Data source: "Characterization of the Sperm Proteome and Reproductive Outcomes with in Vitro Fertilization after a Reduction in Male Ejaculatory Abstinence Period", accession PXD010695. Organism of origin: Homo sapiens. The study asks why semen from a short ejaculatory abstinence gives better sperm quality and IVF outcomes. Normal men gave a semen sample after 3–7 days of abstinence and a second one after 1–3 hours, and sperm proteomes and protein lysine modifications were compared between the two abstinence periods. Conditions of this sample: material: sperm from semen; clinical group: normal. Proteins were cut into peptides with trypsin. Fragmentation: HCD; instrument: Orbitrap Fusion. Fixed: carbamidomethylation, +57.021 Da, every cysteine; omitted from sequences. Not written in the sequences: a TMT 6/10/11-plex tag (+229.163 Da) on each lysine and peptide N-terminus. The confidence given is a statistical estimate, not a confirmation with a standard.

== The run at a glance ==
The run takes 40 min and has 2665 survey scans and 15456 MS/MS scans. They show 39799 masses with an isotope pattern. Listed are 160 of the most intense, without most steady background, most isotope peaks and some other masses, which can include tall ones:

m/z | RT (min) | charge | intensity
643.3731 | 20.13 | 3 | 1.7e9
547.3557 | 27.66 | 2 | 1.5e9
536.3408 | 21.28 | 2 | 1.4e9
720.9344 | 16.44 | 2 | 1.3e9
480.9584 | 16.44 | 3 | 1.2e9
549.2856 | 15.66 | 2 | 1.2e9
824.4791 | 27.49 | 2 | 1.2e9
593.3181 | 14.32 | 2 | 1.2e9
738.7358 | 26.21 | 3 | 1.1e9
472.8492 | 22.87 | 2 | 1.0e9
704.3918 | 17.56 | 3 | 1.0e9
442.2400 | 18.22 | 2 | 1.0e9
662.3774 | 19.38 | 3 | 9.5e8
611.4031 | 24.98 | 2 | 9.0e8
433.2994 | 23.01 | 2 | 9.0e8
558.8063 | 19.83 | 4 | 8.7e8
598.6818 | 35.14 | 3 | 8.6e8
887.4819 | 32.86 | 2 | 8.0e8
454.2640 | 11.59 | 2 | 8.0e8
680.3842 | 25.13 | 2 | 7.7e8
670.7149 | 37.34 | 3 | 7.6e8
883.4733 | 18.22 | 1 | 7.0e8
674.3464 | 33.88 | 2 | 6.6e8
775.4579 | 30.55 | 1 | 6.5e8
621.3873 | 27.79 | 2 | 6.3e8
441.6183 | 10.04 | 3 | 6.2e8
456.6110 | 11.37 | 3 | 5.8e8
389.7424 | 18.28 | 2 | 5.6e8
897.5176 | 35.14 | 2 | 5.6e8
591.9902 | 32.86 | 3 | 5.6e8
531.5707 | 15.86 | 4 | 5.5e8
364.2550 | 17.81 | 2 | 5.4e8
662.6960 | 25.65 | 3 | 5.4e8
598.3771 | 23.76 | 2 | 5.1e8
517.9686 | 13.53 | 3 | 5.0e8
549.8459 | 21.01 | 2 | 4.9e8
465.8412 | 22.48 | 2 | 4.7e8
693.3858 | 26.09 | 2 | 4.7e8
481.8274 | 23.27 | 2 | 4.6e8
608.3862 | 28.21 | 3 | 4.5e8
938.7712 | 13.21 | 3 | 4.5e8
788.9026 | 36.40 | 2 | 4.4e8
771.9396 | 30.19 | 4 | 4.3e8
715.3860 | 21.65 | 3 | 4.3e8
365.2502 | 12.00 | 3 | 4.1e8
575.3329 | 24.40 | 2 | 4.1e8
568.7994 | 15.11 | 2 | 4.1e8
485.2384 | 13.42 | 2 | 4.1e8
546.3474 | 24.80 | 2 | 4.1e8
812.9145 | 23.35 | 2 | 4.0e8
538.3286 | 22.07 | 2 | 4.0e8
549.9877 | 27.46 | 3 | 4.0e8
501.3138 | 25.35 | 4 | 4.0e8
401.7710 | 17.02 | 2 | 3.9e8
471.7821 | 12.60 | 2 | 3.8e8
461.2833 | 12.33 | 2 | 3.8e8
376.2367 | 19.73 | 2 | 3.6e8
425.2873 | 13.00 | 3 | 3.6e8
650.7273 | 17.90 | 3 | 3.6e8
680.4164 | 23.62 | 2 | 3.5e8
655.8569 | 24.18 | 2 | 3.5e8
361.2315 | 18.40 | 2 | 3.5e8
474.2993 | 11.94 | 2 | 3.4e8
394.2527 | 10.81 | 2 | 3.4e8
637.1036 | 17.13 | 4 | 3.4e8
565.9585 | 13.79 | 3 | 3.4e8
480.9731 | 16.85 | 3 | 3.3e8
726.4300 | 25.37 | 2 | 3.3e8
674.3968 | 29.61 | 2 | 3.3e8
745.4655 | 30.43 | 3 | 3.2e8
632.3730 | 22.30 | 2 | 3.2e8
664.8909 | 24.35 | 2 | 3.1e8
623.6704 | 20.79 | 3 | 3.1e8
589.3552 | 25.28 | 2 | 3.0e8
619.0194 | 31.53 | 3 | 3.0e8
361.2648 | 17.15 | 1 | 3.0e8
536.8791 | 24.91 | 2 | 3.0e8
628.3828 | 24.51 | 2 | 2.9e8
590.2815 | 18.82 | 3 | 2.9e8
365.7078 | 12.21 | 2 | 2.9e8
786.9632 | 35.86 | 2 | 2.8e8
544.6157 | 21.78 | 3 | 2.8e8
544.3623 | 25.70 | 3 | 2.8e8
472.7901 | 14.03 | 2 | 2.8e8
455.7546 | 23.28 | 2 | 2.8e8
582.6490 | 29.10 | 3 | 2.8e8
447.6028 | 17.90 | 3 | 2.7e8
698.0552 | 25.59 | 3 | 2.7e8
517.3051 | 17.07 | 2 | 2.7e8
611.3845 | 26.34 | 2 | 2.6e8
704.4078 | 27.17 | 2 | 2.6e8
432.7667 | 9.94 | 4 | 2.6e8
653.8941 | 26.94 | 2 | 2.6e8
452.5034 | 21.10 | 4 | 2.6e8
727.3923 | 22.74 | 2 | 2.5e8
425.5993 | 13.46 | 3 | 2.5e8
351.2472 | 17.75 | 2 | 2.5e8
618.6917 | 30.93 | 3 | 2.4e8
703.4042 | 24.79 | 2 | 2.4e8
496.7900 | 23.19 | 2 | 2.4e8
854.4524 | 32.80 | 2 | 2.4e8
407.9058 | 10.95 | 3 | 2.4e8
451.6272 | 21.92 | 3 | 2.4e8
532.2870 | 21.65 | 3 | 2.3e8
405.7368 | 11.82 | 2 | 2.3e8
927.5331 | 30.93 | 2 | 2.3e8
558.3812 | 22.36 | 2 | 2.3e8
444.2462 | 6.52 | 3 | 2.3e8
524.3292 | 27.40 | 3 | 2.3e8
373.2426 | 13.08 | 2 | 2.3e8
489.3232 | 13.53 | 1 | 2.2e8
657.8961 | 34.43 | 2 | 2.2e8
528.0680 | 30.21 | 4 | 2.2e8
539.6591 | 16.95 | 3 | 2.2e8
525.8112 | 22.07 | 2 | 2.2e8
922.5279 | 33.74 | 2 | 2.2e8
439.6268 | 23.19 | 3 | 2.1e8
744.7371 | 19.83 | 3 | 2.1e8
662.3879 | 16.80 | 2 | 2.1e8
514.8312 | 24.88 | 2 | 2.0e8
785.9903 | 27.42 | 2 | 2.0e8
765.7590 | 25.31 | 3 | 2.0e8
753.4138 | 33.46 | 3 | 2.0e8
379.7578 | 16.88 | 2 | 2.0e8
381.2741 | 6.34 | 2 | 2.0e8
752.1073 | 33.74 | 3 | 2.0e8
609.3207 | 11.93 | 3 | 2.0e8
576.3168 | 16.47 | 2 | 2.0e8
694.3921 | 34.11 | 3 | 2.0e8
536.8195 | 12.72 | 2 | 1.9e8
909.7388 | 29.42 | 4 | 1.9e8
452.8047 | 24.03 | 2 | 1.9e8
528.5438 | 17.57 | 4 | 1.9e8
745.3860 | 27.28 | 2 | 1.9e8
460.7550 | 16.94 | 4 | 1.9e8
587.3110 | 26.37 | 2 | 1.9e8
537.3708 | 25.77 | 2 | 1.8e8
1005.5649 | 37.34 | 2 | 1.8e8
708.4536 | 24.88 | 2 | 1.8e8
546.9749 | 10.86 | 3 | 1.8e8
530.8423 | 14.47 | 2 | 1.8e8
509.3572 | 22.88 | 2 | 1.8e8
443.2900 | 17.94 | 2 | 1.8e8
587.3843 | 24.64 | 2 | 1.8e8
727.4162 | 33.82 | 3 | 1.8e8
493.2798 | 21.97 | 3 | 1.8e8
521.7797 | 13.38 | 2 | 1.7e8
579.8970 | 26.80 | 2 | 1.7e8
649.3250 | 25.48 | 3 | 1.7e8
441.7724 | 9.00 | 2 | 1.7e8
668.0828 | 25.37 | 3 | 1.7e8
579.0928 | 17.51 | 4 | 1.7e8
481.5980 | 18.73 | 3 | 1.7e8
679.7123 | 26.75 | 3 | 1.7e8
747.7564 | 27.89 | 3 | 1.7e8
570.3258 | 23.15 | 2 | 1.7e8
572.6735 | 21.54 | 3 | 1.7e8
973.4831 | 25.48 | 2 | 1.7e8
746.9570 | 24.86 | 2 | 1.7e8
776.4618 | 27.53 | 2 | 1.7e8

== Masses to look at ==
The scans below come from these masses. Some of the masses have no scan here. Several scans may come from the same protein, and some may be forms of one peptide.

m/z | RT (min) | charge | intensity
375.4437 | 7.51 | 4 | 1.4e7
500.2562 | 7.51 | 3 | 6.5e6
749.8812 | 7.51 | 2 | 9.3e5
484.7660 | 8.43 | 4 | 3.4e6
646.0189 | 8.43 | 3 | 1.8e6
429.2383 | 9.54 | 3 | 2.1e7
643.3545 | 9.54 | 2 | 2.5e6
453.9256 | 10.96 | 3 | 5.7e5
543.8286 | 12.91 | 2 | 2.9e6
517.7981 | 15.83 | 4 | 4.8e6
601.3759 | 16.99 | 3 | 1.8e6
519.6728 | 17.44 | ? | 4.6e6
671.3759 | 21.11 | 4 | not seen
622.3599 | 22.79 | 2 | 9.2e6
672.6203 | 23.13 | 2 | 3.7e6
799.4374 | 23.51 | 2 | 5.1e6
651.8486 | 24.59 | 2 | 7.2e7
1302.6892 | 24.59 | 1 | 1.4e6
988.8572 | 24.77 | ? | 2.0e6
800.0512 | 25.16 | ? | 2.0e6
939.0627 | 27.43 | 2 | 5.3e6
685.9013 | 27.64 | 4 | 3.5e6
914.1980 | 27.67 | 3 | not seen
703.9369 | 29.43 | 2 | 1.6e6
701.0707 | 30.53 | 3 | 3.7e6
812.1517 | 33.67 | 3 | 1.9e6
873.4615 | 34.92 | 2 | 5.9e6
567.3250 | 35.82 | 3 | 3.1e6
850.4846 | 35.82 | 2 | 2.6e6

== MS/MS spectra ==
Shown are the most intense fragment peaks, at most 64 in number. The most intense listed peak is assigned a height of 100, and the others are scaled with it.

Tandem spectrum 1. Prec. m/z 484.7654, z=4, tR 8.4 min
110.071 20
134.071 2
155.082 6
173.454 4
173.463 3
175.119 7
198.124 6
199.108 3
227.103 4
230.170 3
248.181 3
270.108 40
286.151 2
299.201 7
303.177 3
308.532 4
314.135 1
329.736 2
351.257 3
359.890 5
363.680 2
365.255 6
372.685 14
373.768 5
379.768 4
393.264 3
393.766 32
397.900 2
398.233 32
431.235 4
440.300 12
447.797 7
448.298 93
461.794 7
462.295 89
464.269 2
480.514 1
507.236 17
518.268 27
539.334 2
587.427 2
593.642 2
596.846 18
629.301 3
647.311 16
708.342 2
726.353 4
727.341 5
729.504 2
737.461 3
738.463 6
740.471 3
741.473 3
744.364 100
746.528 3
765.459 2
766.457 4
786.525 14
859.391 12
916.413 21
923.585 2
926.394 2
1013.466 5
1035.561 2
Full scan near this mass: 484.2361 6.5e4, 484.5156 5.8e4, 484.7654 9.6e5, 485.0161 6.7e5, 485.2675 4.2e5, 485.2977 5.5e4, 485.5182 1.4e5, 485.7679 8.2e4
Sequence: KAAGHPGDPESQQR [confident]
Protein: Talin-1 (TLN1, Q9Y490)
Peak assignments:
Imm-H 110.071
internal PG 155.082
y1 175.119
internal PE-CO 199.108
internal PE 227.103
intact tag 230.170
internal PGD 270.108
y2-NH3 286.151
y2 303.177
b5+++ 308.532
internal PES 314.135
b2++ 329.736
b7+++ 359.890
y6-H2O++ 363.680
b3++ 365.255
y6++ 372.685
b4++ 393.766
b8+++ 398.233
y3 431.235
b5++ 462.295
y9++ 507.236
y4 518.268
b7++ 539.334
b1 587.427
b8++ 596.846
y5-H2O 629.301
y5 647.311
y6-H2O 726.353
y6-NH3 727.341
b3 729.504
y6 744.364
b4 786.525
y7 859.391
y8 916.413
b5 923.585
y9 1013.466

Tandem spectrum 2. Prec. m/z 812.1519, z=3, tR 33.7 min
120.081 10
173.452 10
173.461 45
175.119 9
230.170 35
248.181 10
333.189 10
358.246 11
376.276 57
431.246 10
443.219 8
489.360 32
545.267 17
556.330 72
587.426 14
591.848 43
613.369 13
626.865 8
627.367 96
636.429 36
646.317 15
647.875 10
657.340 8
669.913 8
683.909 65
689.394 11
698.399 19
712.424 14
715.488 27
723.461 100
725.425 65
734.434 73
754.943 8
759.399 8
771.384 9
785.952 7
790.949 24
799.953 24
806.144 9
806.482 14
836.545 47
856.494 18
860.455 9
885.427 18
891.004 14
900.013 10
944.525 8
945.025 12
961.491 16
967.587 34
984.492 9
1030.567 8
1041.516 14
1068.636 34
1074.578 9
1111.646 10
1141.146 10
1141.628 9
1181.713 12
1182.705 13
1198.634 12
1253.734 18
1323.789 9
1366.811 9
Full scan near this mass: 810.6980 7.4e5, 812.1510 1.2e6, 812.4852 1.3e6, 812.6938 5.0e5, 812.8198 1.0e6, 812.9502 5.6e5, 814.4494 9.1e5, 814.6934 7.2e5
Sequence: KQPPSDAALTMLSFIK [confident]
Protein: E3 ubiquitin-protein ligase RNF213 (RNF213, Q63HN8)
Peak assignments:
Imm-F 120.081
intact tag 230.170
b2++ 358.246
y1 376.276
y2 489.360
b6++ 556.330
b1 587.426
b7++ 591.848
b8++ 627.367
y3 636.429
b9++ 683.909
b2 715.488
y4 723.461
b10-H2O++ 725.425
b10++ 734.434
b11-H2O++ 790.949
b11++ 799.953
p-H2O+++ 806.144
p-NH3+++ 806.482
y5 836.545
b12++ 856.494
b13-H2O++ 891.004
b13++ 900.013
y6 967.587
y7 1068.636
b6 1111.646
y8 1181.713
b8 1253.734
y10 1323.789
b9 1366.811

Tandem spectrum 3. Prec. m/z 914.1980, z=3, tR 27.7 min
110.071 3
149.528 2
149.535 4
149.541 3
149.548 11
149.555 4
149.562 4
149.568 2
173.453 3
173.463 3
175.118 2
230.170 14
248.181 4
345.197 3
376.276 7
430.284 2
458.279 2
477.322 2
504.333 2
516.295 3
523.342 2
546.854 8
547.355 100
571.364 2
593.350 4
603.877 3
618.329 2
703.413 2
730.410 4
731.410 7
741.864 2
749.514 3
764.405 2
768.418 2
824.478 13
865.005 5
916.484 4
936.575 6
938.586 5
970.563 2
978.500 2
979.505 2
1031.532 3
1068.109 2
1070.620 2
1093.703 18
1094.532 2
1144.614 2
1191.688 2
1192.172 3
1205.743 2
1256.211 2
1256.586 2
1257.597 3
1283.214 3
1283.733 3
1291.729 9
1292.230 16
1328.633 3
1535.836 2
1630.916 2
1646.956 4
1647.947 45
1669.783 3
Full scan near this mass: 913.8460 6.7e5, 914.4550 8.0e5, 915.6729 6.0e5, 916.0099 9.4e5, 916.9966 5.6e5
Sequence: ELETVDFKDKLEETK [fairly confident]
Protein: Serpin B5 (SERPINB5, P36952)
Peak assignments:
intact tag 230.170
y1 376.276
y2 477.322
b9++ 768.418
b6 916.484
y10++ 970.563
b12++ 1068.109
y12++ 1070.620
y14++ 1191.688
y6 1205.743
b9 1535.836

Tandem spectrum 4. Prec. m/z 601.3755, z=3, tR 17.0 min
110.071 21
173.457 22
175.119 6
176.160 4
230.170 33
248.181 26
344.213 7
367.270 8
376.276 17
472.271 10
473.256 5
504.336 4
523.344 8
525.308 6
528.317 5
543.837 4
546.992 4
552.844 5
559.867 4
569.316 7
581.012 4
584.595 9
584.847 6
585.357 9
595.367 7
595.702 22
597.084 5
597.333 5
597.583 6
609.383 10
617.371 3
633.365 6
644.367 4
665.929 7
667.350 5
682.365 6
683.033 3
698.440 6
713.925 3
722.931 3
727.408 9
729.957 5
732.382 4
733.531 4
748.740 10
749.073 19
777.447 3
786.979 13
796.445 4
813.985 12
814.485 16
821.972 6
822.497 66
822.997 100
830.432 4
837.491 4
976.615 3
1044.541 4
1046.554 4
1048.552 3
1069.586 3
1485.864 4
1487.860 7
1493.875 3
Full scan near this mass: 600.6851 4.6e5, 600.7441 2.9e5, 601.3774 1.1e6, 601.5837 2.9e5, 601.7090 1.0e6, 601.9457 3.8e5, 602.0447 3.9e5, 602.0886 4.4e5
Sequence: NQILQNEKK [confident]
Protein: Myosin-10 (MYH10, P35580)
Peak assignments:
intact tag 230.170
b1 344.213
y2++ 367.270
y1 376.276
b2 472.271
y5-H2O++ 543.837
y5++ 552.844
b3 585.357
p-H2O+++ 595.367
p-NH3+++ 595.702
y6++ 609.383
y7++ 665.929
b4 698.440
b8++ 713.925
y8++ 729.957
y2 733.531
y4 976.615
b7 1069.586

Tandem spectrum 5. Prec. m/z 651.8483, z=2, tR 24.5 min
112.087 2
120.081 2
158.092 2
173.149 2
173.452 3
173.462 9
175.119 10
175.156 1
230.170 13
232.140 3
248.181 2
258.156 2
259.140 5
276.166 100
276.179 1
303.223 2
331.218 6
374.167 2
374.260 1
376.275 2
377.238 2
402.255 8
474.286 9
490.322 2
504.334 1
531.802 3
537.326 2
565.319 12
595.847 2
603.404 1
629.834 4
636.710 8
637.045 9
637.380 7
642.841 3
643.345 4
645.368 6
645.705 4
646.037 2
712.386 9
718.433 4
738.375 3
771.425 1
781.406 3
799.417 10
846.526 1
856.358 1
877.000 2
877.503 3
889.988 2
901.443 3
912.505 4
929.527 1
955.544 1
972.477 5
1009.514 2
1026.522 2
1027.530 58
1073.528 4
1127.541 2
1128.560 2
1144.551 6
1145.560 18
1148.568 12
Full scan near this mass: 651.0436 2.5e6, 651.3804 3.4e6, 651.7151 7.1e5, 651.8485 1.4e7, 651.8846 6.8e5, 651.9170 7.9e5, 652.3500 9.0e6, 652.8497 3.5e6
Sequence: TAYFSLDTR [confident]
Protein: Cadherin-1 (CDH1, P12830)
Peak assignments:
Imm-R-NH3 112.087
Imm-F 120.081
y1-NH3 158.092
y1 175.119
intact tag 230.170
y2-H2O 258.156
y2-NH3 259.140
y2 276.166
a1 303.223
b1 331.218
y3-NH3 374.167
a2 374.260
b2 402.255
a3 537.326
b3 565.319
p-H2O++ 642.841
p-H2O++ 13C 643.345
b4 712.386
y6 738.375
a5 771.425
b5-H2O 781.406
b5 799.417
y7 901.443
b6 912.505
y8 972.477
b7-H2O 1009.514
b7 1027.530

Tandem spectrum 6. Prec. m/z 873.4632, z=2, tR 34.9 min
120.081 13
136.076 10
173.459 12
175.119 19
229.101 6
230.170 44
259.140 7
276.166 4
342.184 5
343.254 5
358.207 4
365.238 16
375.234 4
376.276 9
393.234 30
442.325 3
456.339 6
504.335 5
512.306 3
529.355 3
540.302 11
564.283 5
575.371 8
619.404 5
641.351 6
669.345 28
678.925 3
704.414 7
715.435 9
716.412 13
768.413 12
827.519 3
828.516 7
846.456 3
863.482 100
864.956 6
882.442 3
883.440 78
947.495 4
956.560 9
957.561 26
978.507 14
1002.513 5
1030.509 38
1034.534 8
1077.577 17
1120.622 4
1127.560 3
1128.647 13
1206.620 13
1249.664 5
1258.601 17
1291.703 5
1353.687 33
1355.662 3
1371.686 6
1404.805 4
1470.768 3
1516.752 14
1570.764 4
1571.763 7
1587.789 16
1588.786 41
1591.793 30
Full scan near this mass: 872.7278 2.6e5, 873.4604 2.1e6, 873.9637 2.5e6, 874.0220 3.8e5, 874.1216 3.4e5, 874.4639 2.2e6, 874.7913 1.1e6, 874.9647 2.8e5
Sequence: YFEVDFPMIVTR [confident]
Protein: Leucine carboxyl methyltransferase 1 (LCMT1, Q9UIC8)
Peak assignments:
Imm-F 120.081
Imm-Y 136.076
y1 175.119
internal PM 229.101
intact tag 230.170
y2-NH3 259.140
y2 276.166
internal PMI 342.184
y3-NH3 358.207
a1 365.238
y3 375.234
b1 393.234
a2 512.306
b2 540.302
a3 641.351
b3 669.345
y6 716.412
b4 768.413
y7-NH3 846.456
y7 863.482
p-NH3++ 864.956
b5 883.440
y8 978.507
a6 1002.513
b6 1030.509
y9 1077.577
b7 1127.560
y10 1206.620
b8 1258.601
y11 1353.687
b9 1371.686

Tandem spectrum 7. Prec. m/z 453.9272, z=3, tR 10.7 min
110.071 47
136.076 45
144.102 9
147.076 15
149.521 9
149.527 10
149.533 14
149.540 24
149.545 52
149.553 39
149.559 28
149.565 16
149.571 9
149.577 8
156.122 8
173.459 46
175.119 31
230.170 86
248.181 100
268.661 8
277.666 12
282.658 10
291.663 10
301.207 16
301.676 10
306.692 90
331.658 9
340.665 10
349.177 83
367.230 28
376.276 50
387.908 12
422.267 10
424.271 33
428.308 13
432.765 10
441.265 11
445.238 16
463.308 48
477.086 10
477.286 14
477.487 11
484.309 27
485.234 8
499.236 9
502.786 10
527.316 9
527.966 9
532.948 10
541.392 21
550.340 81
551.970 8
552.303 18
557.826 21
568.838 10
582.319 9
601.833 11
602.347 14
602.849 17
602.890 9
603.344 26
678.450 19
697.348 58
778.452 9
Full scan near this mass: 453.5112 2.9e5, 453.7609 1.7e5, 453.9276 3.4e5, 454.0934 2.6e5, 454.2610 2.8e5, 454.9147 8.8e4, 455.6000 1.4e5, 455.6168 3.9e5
Sequence: HSQDLSSK [confident]
Protein: E3 ubiquitin-protein ligase RNF213 (RNF213, Q63HN8)
Peak assignments:
Imm-H 110.071
intact tag 230.170
b3-H2O++ 282.658
b3++ 291.663
b4-NH3++ 340.665
b4++ 349.177
b1 367.230
y1 376.276
y2 463.308
y3 550.340
b3 582.319
b4 697.348
y5 778.452

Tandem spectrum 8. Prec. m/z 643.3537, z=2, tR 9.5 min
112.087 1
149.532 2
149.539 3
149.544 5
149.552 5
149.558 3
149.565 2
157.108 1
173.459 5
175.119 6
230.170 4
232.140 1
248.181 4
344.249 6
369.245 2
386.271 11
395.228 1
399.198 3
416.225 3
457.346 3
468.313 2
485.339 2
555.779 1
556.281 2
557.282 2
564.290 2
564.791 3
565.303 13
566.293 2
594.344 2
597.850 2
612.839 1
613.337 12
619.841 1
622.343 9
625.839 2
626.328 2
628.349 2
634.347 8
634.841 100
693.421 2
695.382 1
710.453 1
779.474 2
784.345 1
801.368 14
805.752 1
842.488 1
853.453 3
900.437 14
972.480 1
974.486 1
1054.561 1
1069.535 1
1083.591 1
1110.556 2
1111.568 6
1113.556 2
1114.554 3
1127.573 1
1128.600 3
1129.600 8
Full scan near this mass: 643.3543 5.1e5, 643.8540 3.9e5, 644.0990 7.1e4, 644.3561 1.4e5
Sequence: RVPQCPSGR [confident]
Protein: Proteasomal ubiquitin receptor ADRM1 (ADRM1, Q16186)
Peak assignments:
Imm-R-NH3 112.087
y1-H2O 157.108
y1 175.119
intact tag 230.170
y2 232.140
b1 386.271
y4-NH3 399.198
y4 416.225
a2 457.346
b2-NH3 468.313
b2 485.339
p-H2O++ 634.347
p-NH3++ 634.841
b4-NH3 693.421
b4 710.453
y7-NH3 784.345
y7 801.368
b5-NH3 853.453
y8 900.437
b7 1054.561

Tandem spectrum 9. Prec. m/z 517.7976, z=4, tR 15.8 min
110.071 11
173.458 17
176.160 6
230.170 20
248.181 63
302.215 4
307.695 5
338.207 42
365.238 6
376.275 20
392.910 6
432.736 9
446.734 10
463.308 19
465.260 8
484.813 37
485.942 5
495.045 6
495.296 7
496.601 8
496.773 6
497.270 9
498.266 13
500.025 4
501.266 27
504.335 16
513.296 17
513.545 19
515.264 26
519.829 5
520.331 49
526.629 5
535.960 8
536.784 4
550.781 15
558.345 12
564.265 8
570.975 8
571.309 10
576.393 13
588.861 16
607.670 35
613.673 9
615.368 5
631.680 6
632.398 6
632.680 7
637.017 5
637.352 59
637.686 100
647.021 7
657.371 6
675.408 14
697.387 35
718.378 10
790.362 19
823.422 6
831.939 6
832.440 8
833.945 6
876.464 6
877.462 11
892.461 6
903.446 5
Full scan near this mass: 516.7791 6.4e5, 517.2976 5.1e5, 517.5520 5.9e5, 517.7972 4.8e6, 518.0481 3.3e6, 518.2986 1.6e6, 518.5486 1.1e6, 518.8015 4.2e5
Sequence: unknown

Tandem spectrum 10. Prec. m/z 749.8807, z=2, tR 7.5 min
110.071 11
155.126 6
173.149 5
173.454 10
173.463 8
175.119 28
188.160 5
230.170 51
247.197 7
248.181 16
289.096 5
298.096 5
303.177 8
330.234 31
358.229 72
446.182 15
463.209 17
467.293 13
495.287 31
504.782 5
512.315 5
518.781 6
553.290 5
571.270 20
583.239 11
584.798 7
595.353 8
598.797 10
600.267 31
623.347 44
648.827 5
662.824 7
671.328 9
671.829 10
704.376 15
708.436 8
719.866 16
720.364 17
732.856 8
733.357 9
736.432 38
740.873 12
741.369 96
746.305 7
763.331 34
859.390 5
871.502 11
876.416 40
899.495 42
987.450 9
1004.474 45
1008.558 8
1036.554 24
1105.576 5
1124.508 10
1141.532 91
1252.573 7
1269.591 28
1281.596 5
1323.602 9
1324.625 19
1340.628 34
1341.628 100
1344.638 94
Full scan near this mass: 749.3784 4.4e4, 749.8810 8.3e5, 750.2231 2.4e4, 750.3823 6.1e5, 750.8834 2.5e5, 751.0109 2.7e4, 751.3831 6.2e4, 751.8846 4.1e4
Sequence: QHQLYHCQR [confident]
Protein: Ciliary microtubule inner protein 2A (CIMIP2A, Q6J272)
Peak assignments:
Imm-H 110.071
y1 175.119
intact tag 230.170
internal CQ 289.096
internal HC 298.096
y2 303.177
a1 330.234
b1 358.229
y3-NH3 446.182
y3 463.209
a2 467.293
b2 495.287
b6++ 518.781
y8++ 571.270
y4-NH3 583.239
a3 595.353
b7++ 598.797
y4 600.267
b3 623.347
b8++ 662.824
a4 708.436
b4 736.432
p-H2O++ 740.873
p-NH3++ 741.369
y5-NH3 746.305
y5 763.331
y6-NH3 859.390
a5 871.502
y6 876.416
b5 899.495
y7-NH3 987.450
y7 1004.474
a6 1008.558
b6 1036.554
y8-NH3 1124.508
y8 1141.532

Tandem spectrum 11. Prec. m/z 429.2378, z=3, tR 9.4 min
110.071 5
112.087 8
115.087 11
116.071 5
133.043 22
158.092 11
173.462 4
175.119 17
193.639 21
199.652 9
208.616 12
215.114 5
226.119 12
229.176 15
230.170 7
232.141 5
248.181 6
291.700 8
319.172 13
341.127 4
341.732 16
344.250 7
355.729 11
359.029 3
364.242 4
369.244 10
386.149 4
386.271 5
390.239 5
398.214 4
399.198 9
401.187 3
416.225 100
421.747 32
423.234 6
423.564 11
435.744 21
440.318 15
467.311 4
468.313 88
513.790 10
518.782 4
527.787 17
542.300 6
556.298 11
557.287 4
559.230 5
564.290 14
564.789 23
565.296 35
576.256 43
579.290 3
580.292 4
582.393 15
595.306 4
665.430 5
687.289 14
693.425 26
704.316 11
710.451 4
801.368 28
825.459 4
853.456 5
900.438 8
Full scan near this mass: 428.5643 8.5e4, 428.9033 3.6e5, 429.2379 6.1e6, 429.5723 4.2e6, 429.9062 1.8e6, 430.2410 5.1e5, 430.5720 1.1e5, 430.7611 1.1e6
Same neutral mass as scan 8, in a different charge state and at about the same time. Shared peaks include that scan's b1, b4, y1, y2, y4, y7 and y8.
Sequence: RVPQCPSGR [confident]
Protein: Proteasomal ubiquitin receptor ADRM1 (ADRM1, Q16186)
Peak assignments:
Imm-R-NH3 112.087
Imm-C(cam) 133.043
y1-NH3 158.092
y1 175.119
b1++ 193.639
y4++ 208.616
y2-NH3 215.114
internal PQ 226.119
intact tag 230.170
y2 232.141
b3++ 291.700
y3 319.172
b4++ 355.729
internal PQC 386.149
b1 386.271
y4-H2O 398.214
y4-NH3 399.198
y7++ 401.187
y4 416.225
p-H2O+++ 423.234
p-NH3+++ 423.564
b5++ 435.744
b2-NH3 468.313
b7-H2O++ 518.782
b7++ 527.787
b8++ 556.298
y5-NH3 559.230
y5 576.256
b3 582.393
y6-NH3 687.289
b4-NH3 693.425
y6 704.316
b4 710.451
y7 801.368
b5-NH3 853.456
y8 900.438

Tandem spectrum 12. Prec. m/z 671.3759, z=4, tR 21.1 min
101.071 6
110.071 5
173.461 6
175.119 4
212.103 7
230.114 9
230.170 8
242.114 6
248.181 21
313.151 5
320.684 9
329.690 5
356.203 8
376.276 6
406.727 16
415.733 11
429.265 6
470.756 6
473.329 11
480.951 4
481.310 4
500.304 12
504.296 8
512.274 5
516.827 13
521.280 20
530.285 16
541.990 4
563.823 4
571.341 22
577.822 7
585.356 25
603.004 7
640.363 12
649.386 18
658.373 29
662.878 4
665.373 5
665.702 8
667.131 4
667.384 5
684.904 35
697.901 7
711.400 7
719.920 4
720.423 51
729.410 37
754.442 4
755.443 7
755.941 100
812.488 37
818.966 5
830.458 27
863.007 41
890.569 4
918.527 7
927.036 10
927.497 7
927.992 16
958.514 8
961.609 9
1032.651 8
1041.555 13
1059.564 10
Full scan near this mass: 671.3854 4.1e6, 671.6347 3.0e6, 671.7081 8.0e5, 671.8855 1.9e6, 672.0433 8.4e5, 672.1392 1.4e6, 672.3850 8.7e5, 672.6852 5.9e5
Sequence: QAAASATQTIAAAQHAASTPKASA [fairly confident]
Protein: Talin-1 (TLN1, Q9Y490)
Peak assignments:
Imm-Q 101.071
Imm-H 110.071
y3-H2O 230.114
intact tag 230.170
b2 429.265
b3 500.304
b4 571.341
b5-H2O 640.363
b5 658.373
b6-H2O 711.400
b6 729.410
b7 830.458
b8 958.514
b9-H2O 1041.555
b9 1059.564

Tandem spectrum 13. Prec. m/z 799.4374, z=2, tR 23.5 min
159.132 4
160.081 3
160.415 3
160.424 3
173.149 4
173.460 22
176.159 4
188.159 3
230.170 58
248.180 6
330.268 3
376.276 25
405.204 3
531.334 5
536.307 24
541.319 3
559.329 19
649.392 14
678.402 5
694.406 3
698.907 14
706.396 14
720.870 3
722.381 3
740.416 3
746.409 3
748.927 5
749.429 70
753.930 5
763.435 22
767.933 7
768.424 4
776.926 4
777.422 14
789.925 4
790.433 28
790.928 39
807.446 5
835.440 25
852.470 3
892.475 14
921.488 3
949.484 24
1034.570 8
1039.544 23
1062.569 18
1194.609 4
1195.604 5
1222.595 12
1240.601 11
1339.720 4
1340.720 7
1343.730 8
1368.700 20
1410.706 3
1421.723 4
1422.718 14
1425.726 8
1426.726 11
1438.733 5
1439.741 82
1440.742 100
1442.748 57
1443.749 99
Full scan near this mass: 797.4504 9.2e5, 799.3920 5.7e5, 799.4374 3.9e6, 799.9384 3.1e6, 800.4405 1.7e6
Sequence: unassigned

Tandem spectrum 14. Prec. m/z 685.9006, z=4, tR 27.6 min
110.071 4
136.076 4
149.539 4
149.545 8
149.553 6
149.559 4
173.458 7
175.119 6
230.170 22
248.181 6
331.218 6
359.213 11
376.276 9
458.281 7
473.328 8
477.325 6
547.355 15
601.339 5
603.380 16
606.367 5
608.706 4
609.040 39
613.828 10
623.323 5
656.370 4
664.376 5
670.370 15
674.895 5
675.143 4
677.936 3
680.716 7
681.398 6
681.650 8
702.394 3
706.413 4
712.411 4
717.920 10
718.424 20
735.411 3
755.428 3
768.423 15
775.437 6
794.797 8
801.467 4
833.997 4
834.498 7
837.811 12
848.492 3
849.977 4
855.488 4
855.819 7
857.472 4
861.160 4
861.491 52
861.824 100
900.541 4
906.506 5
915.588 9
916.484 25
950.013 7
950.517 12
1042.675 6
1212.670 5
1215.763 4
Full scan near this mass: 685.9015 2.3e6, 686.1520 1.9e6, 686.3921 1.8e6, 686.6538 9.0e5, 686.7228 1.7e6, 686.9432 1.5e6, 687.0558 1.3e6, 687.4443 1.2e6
Same neutral mass as scan 3, at another charge and at about the same time. Recurring here: that scan's b6, b9++, y1 and y2.
Sequence: ELETVDFKDKLEETK [confident]
Protein: Serpin B5 (SERPINB5, P36952)
Peak assignments:
intact tag 230.170
a1 331.218
b1 359.213
y1 376.276
y2 477.325
b3 601.339
y6++ 603.380
y3 606.367
y9+++ 609.040
p-H2O++++ 681.398
p-NH3++++ 681.650
b4 702.394
b12+++ 712.411
y4 735.411
b13+++ 755.428
b9++ 768.423
y14+++ 794.797
y5 848.492
b6 916.484

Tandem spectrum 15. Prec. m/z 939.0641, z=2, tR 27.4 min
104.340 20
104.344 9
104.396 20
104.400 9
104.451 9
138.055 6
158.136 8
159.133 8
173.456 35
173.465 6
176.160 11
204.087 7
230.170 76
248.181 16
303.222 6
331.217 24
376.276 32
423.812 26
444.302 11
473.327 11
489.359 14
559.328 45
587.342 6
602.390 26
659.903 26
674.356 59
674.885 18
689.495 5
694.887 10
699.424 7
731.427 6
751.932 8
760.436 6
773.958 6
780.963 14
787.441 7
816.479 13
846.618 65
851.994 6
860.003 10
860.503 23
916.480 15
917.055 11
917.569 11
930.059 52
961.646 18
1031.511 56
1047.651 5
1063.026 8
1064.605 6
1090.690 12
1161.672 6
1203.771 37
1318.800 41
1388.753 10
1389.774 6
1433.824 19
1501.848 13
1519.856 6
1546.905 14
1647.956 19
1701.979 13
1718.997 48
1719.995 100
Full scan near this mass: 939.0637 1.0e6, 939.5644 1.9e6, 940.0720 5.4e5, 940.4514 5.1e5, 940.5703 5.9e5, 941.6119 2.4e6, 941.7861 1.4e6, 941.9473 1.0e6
Sequence: TIDDLEDKLK [confident]
Protein: Isoform 2 of Tropomyosin alpha-3 chain (TPM3, P06753-2)
Peak assignments:
intact tag 230.170
a1 303.222
b1 331.217
y1 376.276
b2 444.302
y2 489.359
b3 559.328
y6++ 602.390
y7++ 659.903
b4 674.356
b8++ 694.887
y9++ 773.958
b5 787.441
y3 846.618
b6 916.480
p-H2O++ 930.059
y4 961.646
b7 1031.511
y5 1090.690
y6 1203.771
y7 1318.800
y8 1433.824
b9 1501.848
y9 1546.905

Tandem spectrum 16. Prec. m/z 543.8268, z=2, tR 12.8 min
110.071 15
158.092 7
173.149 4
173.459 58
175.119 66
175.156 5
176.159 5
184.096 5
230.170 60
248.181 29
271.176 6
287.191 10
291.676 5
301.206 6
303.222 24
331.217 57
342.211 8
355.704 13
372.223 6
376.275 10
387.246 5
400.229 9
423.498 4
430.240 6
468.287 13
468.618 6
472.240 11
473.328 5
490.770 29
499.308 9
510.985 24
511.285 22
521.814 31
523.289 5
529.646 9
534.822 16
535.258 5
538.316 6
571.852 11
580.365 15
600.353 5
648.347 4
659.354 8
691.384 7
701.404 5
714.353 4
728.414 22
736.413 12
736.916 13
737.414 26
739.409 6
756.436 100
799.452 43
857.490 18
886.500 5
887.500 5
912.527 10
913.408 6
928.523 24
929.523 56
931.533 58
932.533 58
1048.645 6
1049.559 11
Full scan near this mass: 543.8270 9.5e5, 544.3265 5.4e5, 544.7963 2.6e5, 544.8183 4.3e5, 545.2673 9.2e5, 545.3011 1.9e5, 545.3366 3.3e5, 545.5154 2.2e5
Sequence: TPATQAIR [confident]
Protein: Isoform 2 of RNA-binding protein MEX3D (MEX3D, Q86XN8-2) (or a close relative)
Peak assignments:
y1-NH3 158.092
y1 175.119
intact tag 230.170
y2-NH3 271.176
a1 303.222
b1 331.217
y3-NH3 342.211
b3 499.308
p-H2O++ 534.822
b4 600.353
b5 728.414
y7-NH3 739.409
y7 756.436
b6 799.452
b7 912.527

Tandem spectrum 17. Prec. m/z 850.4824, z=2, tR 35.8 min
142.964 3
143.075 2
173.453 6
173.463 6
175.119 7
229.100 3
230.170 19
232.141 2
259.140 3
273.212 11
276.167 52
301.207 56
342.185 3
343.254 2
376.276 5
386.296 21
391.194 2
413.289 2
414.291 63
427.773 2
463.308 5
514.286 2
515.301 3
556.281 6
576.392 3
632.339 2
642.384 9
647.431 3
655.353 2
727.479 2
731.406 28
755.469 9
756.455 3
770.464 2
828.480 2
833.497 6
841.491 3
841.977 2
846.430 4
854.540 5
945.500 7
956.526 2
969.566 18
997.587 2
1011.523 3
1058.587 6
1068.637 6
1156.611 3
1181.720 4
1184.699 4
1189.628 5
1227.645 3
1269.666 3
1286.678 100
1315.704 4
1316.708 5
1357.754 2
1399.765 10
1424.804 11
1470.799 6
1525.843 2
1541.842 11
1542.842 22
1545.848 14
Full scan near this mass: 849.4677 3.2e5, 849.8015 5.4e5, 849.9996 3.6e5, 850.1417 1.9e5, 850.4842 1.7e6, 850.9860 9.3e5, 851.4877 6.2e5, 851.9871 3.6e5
Sequence: AIPMLVDVLQDTR [confident]
Protein: Deoxyhypusine hydroxylase (DOHH, Q9BU89)
Peak assignments:
y1 175.119
internal PM 229.100
intact tag 230.170
y2-NH3 259.140
a1 273.212
y2 276.167
b1 301.207
internal IPM 342.185
a2 386.296
y3 391.194
b2 414.291
internal PMLVD 556.281
y5 632.339
b4 642.384
internal PMLVDV 655.353
a5 727.479
y6 731.406
b5 755.469
p-NH3++ 841.977
y7 846.430
b6 854.540
y8 945.500
b7 969.566
y9 1058.587
b8 1068.637
b9 1181.720
y10 1189.628
y11 1286.678
y12 1399.765
b11 1424.804
b12 1525.843

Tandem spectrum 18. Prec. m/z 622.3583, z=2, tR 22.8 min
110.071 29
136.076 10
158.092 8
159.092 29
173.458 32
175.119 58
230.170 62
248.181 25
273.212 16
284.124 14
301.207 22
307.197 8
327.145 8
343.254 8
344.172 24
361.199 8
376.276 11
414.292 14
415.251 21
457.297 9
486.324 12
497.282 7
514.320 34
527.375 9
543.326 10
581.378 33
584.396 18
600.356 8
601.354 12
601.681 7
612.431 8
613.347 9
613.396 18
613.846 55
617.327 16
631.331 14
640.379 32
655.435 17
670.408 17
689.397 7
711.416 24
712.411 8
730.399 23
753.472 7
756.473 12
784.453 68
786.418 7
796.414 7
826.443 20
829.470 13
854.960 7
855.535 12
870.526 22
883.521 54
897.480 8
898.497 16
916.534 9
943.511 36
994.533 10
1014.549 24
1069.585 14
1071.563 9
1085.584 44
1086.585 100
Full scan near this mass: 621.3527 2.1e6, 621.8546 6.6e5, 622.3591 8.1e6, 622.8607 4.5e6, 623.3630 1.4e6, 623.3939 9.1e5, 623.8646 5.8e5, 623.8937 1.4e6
Sequence: ANVVGNVWR [confident]
Protein: Mannosyl-oligosaccharide glucosidase (MOGS, Q13724)
Peak assignments:
y1-NH3 158.092
Imm-W 159.092
y1 175.119
intact tag 230.170
a1 273.212
b1 301.207
y2-NH3 344.172
y2 361.199
b2 415.251
a3 486.324
b3 514.320
p-NH3++ 613.846
y5 631.331
b5 670.408
y6 730.399
b6 784.453
y7 829.470
b7 883.521
y8 943.511

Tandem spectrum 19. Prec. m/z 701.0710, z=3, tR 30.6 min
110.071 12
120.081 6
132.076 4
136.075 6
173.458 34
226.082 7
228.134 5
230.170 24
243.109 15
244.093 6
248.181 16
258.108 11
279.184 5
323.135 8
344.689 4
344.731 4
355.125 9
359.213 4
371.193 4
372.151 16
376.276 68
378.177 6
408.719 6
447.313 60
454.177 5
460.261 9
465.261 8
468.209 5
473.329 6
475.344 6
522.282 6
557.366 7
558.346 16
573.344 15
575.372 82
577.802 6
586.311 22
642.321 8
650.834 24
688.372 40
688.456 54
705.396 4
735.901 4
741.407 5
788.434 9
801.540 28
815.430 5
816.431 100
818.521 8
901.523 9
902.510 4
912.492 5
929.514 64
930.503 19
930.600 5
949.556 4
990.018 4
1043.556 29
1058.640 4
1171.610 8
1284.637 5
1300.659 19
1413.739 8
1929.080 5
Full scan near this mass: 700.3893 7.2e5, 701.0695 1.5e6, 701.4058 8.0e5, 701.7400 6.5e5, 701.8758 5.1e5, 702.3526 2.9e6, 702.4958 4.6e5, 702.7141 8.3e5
Sequence: ETLDQINQELIQAK [confident]
Protein: E3 ubiquitin-protein ligase RNF213 (RNF213, Q63HN8)
Peak assignments:
internal IN 228.134
intact tag 230.170
internal NQ 243.109
internal DQ 244.093
internal QE 258.108
y4++ 344.731
b1 359.213
internal QEL 371.193
internal NQE 372.151
y1 376.276
y2 447.313
b2 460.261
y3-NH3 558.346
b3 573.344
y3 575.372
b4 688.372
y4 688.456
a5 788.434
y5 801.540
b5 816.431
a6 901.523
b6-NH3 912.492
b6 929.514
b7 1043.556
y7 1058.640
b8 1171.610
b9 1300.659
b10 1413.739

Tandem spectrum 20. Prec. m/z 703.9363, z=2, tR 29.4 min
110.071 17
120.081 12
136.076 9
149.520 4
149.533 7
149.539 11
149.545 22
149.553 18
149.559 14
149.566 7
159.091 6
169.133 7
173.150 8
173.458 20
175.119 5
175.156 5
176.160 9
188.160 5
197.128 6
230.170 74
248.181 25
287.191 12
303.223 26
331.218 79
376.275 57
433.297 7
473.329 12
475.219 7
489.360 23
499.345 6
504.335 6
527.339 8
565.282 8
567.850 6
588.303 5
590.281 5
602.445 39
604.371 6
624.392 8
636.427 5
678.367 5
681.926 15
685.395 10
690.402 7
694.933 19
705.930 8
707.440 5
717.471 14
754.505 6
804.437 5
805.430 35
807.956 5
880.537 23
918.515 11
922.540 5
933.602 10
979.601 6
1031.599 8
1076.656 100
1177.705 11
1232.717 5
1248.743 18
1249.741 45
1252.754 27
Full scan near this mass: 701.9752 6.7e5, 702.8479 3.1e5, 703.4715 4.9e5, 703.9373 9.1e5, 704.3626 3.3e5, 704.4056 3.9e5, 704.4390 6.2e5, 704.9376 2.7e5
Sequence: TPVYDLLK [confident]
Protein: RISC-loading complex subunit TARBP2 (TARBP2, Q15633)
Peak assignments:
Imm-Y 136.076
internal PV-CO 169.133
internal PV 197.128
intact tag 230.170
a1 303.223
b1 331.218
y1 376.275
internal PVYD 475.219
y2 489.360
a3 499.345
b3 527.339
internal PVYDL 588.303
y3 602.445
b4 690.402
p-H2O++ 694.933
y4 717.471
b5 805.430
y5 880.537
b6 918.515
y6 979.601
b7 1031.599
y7 1076.656

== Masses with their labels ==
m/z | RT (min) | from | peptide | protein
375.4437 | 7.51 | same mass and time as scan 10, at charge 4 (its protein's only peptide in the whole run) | QHQLYHCQR | CIMIP2A (rests on one peptide)
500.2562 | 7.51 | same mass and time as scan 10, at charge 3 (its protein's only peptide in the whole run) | QHQLYHCQR | CIMIP2A (rests on one peptide)
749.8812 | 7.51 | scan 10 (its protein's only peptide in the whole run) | QHQLYHCQR | CIMIP2A (rests on one peptide)
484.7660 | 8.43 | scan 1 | KAAGHPGDPESQQR | TLN1
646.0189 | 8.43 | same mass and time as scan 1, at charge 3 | KAAGHPGDPESQQR | TLN1
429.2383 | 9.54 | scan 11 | RVPQCPSGR | ADRM1
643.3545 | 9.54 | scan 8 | RVPQCPSGR | ADRM1
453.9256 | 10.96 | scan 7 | HSQDLSSK | RNF213
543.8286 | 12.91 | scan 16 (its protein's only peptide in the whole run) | TPATQAIR | MEX3D (or a close relative) (rests on one peptide)
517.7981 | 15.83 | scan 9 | unknown | -
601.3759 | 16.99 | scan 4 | NQILQNEKK | MYH10
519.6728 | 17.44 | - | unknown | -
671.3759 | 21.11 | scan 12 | QAAASATQTIAAAQHAASTPKASA | TLN1
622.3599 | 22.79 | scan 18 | ANVVGNVWR | MOGS
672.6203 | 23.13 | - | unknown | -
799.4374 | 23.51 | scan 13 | unknown | -
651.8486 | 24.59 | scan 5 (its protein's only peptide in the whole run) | TAYFSLDTR | CDH1 (rests on one peptide)
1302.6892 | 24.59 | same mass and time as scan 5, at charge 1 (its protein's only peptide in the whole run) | TAYFSLDTR | CDH1 (rests on one peptide)
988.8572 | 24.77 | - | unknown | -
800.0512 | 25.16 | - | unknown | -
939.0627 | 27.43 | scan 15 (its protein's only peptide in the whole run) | TIDDLEDKLK | TPM3 (rests on one peptide)
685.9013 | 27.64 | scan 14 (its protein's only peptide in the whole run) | ELETVDFKDKLEETK | SERPINB5 (rests on one peptide)
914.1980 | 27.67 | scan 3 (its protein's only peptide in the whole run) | ELETVDFKDKLEETK | SERPINB5 (rests on one peptide)
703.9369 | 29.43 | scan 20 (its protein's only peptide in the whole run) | TPVYDLLK | TARBP2 (rests on one peptide)
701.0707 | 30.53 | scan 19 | ETLDQINQELIQAK | RNF213
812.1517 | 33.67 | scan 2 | KQPPSDAALTMLSFIK | RNF213
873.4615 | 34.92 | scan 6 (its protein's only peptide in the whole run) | YFEVDFPMIVTR | LCMT1 (rests on one peptide)
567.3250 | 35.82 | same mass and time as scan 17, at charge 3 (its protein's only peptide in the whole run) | AIPMLVDVLQDTR | DOHH (rests on one peptide)
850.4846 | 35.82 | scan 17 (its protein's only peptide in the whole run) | AIPMLVDVLQDTR | DOHH (rests on one peptide)

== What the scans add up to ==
- Scans 1 and 12: 2 peptides of Talin-1 (TLN1, Q9Y490). These scans cover residues 923-946 and 1171-1184 of its 2541 residues.
- Scans 2, 7 and 19: 3 peptides of E3 ubiquitin-protein ligase RNF213 (RNF213, Q63HN8). These scans cover residues 1182-1189, 1391-1404 and 1718-1733 of its 5207 residues.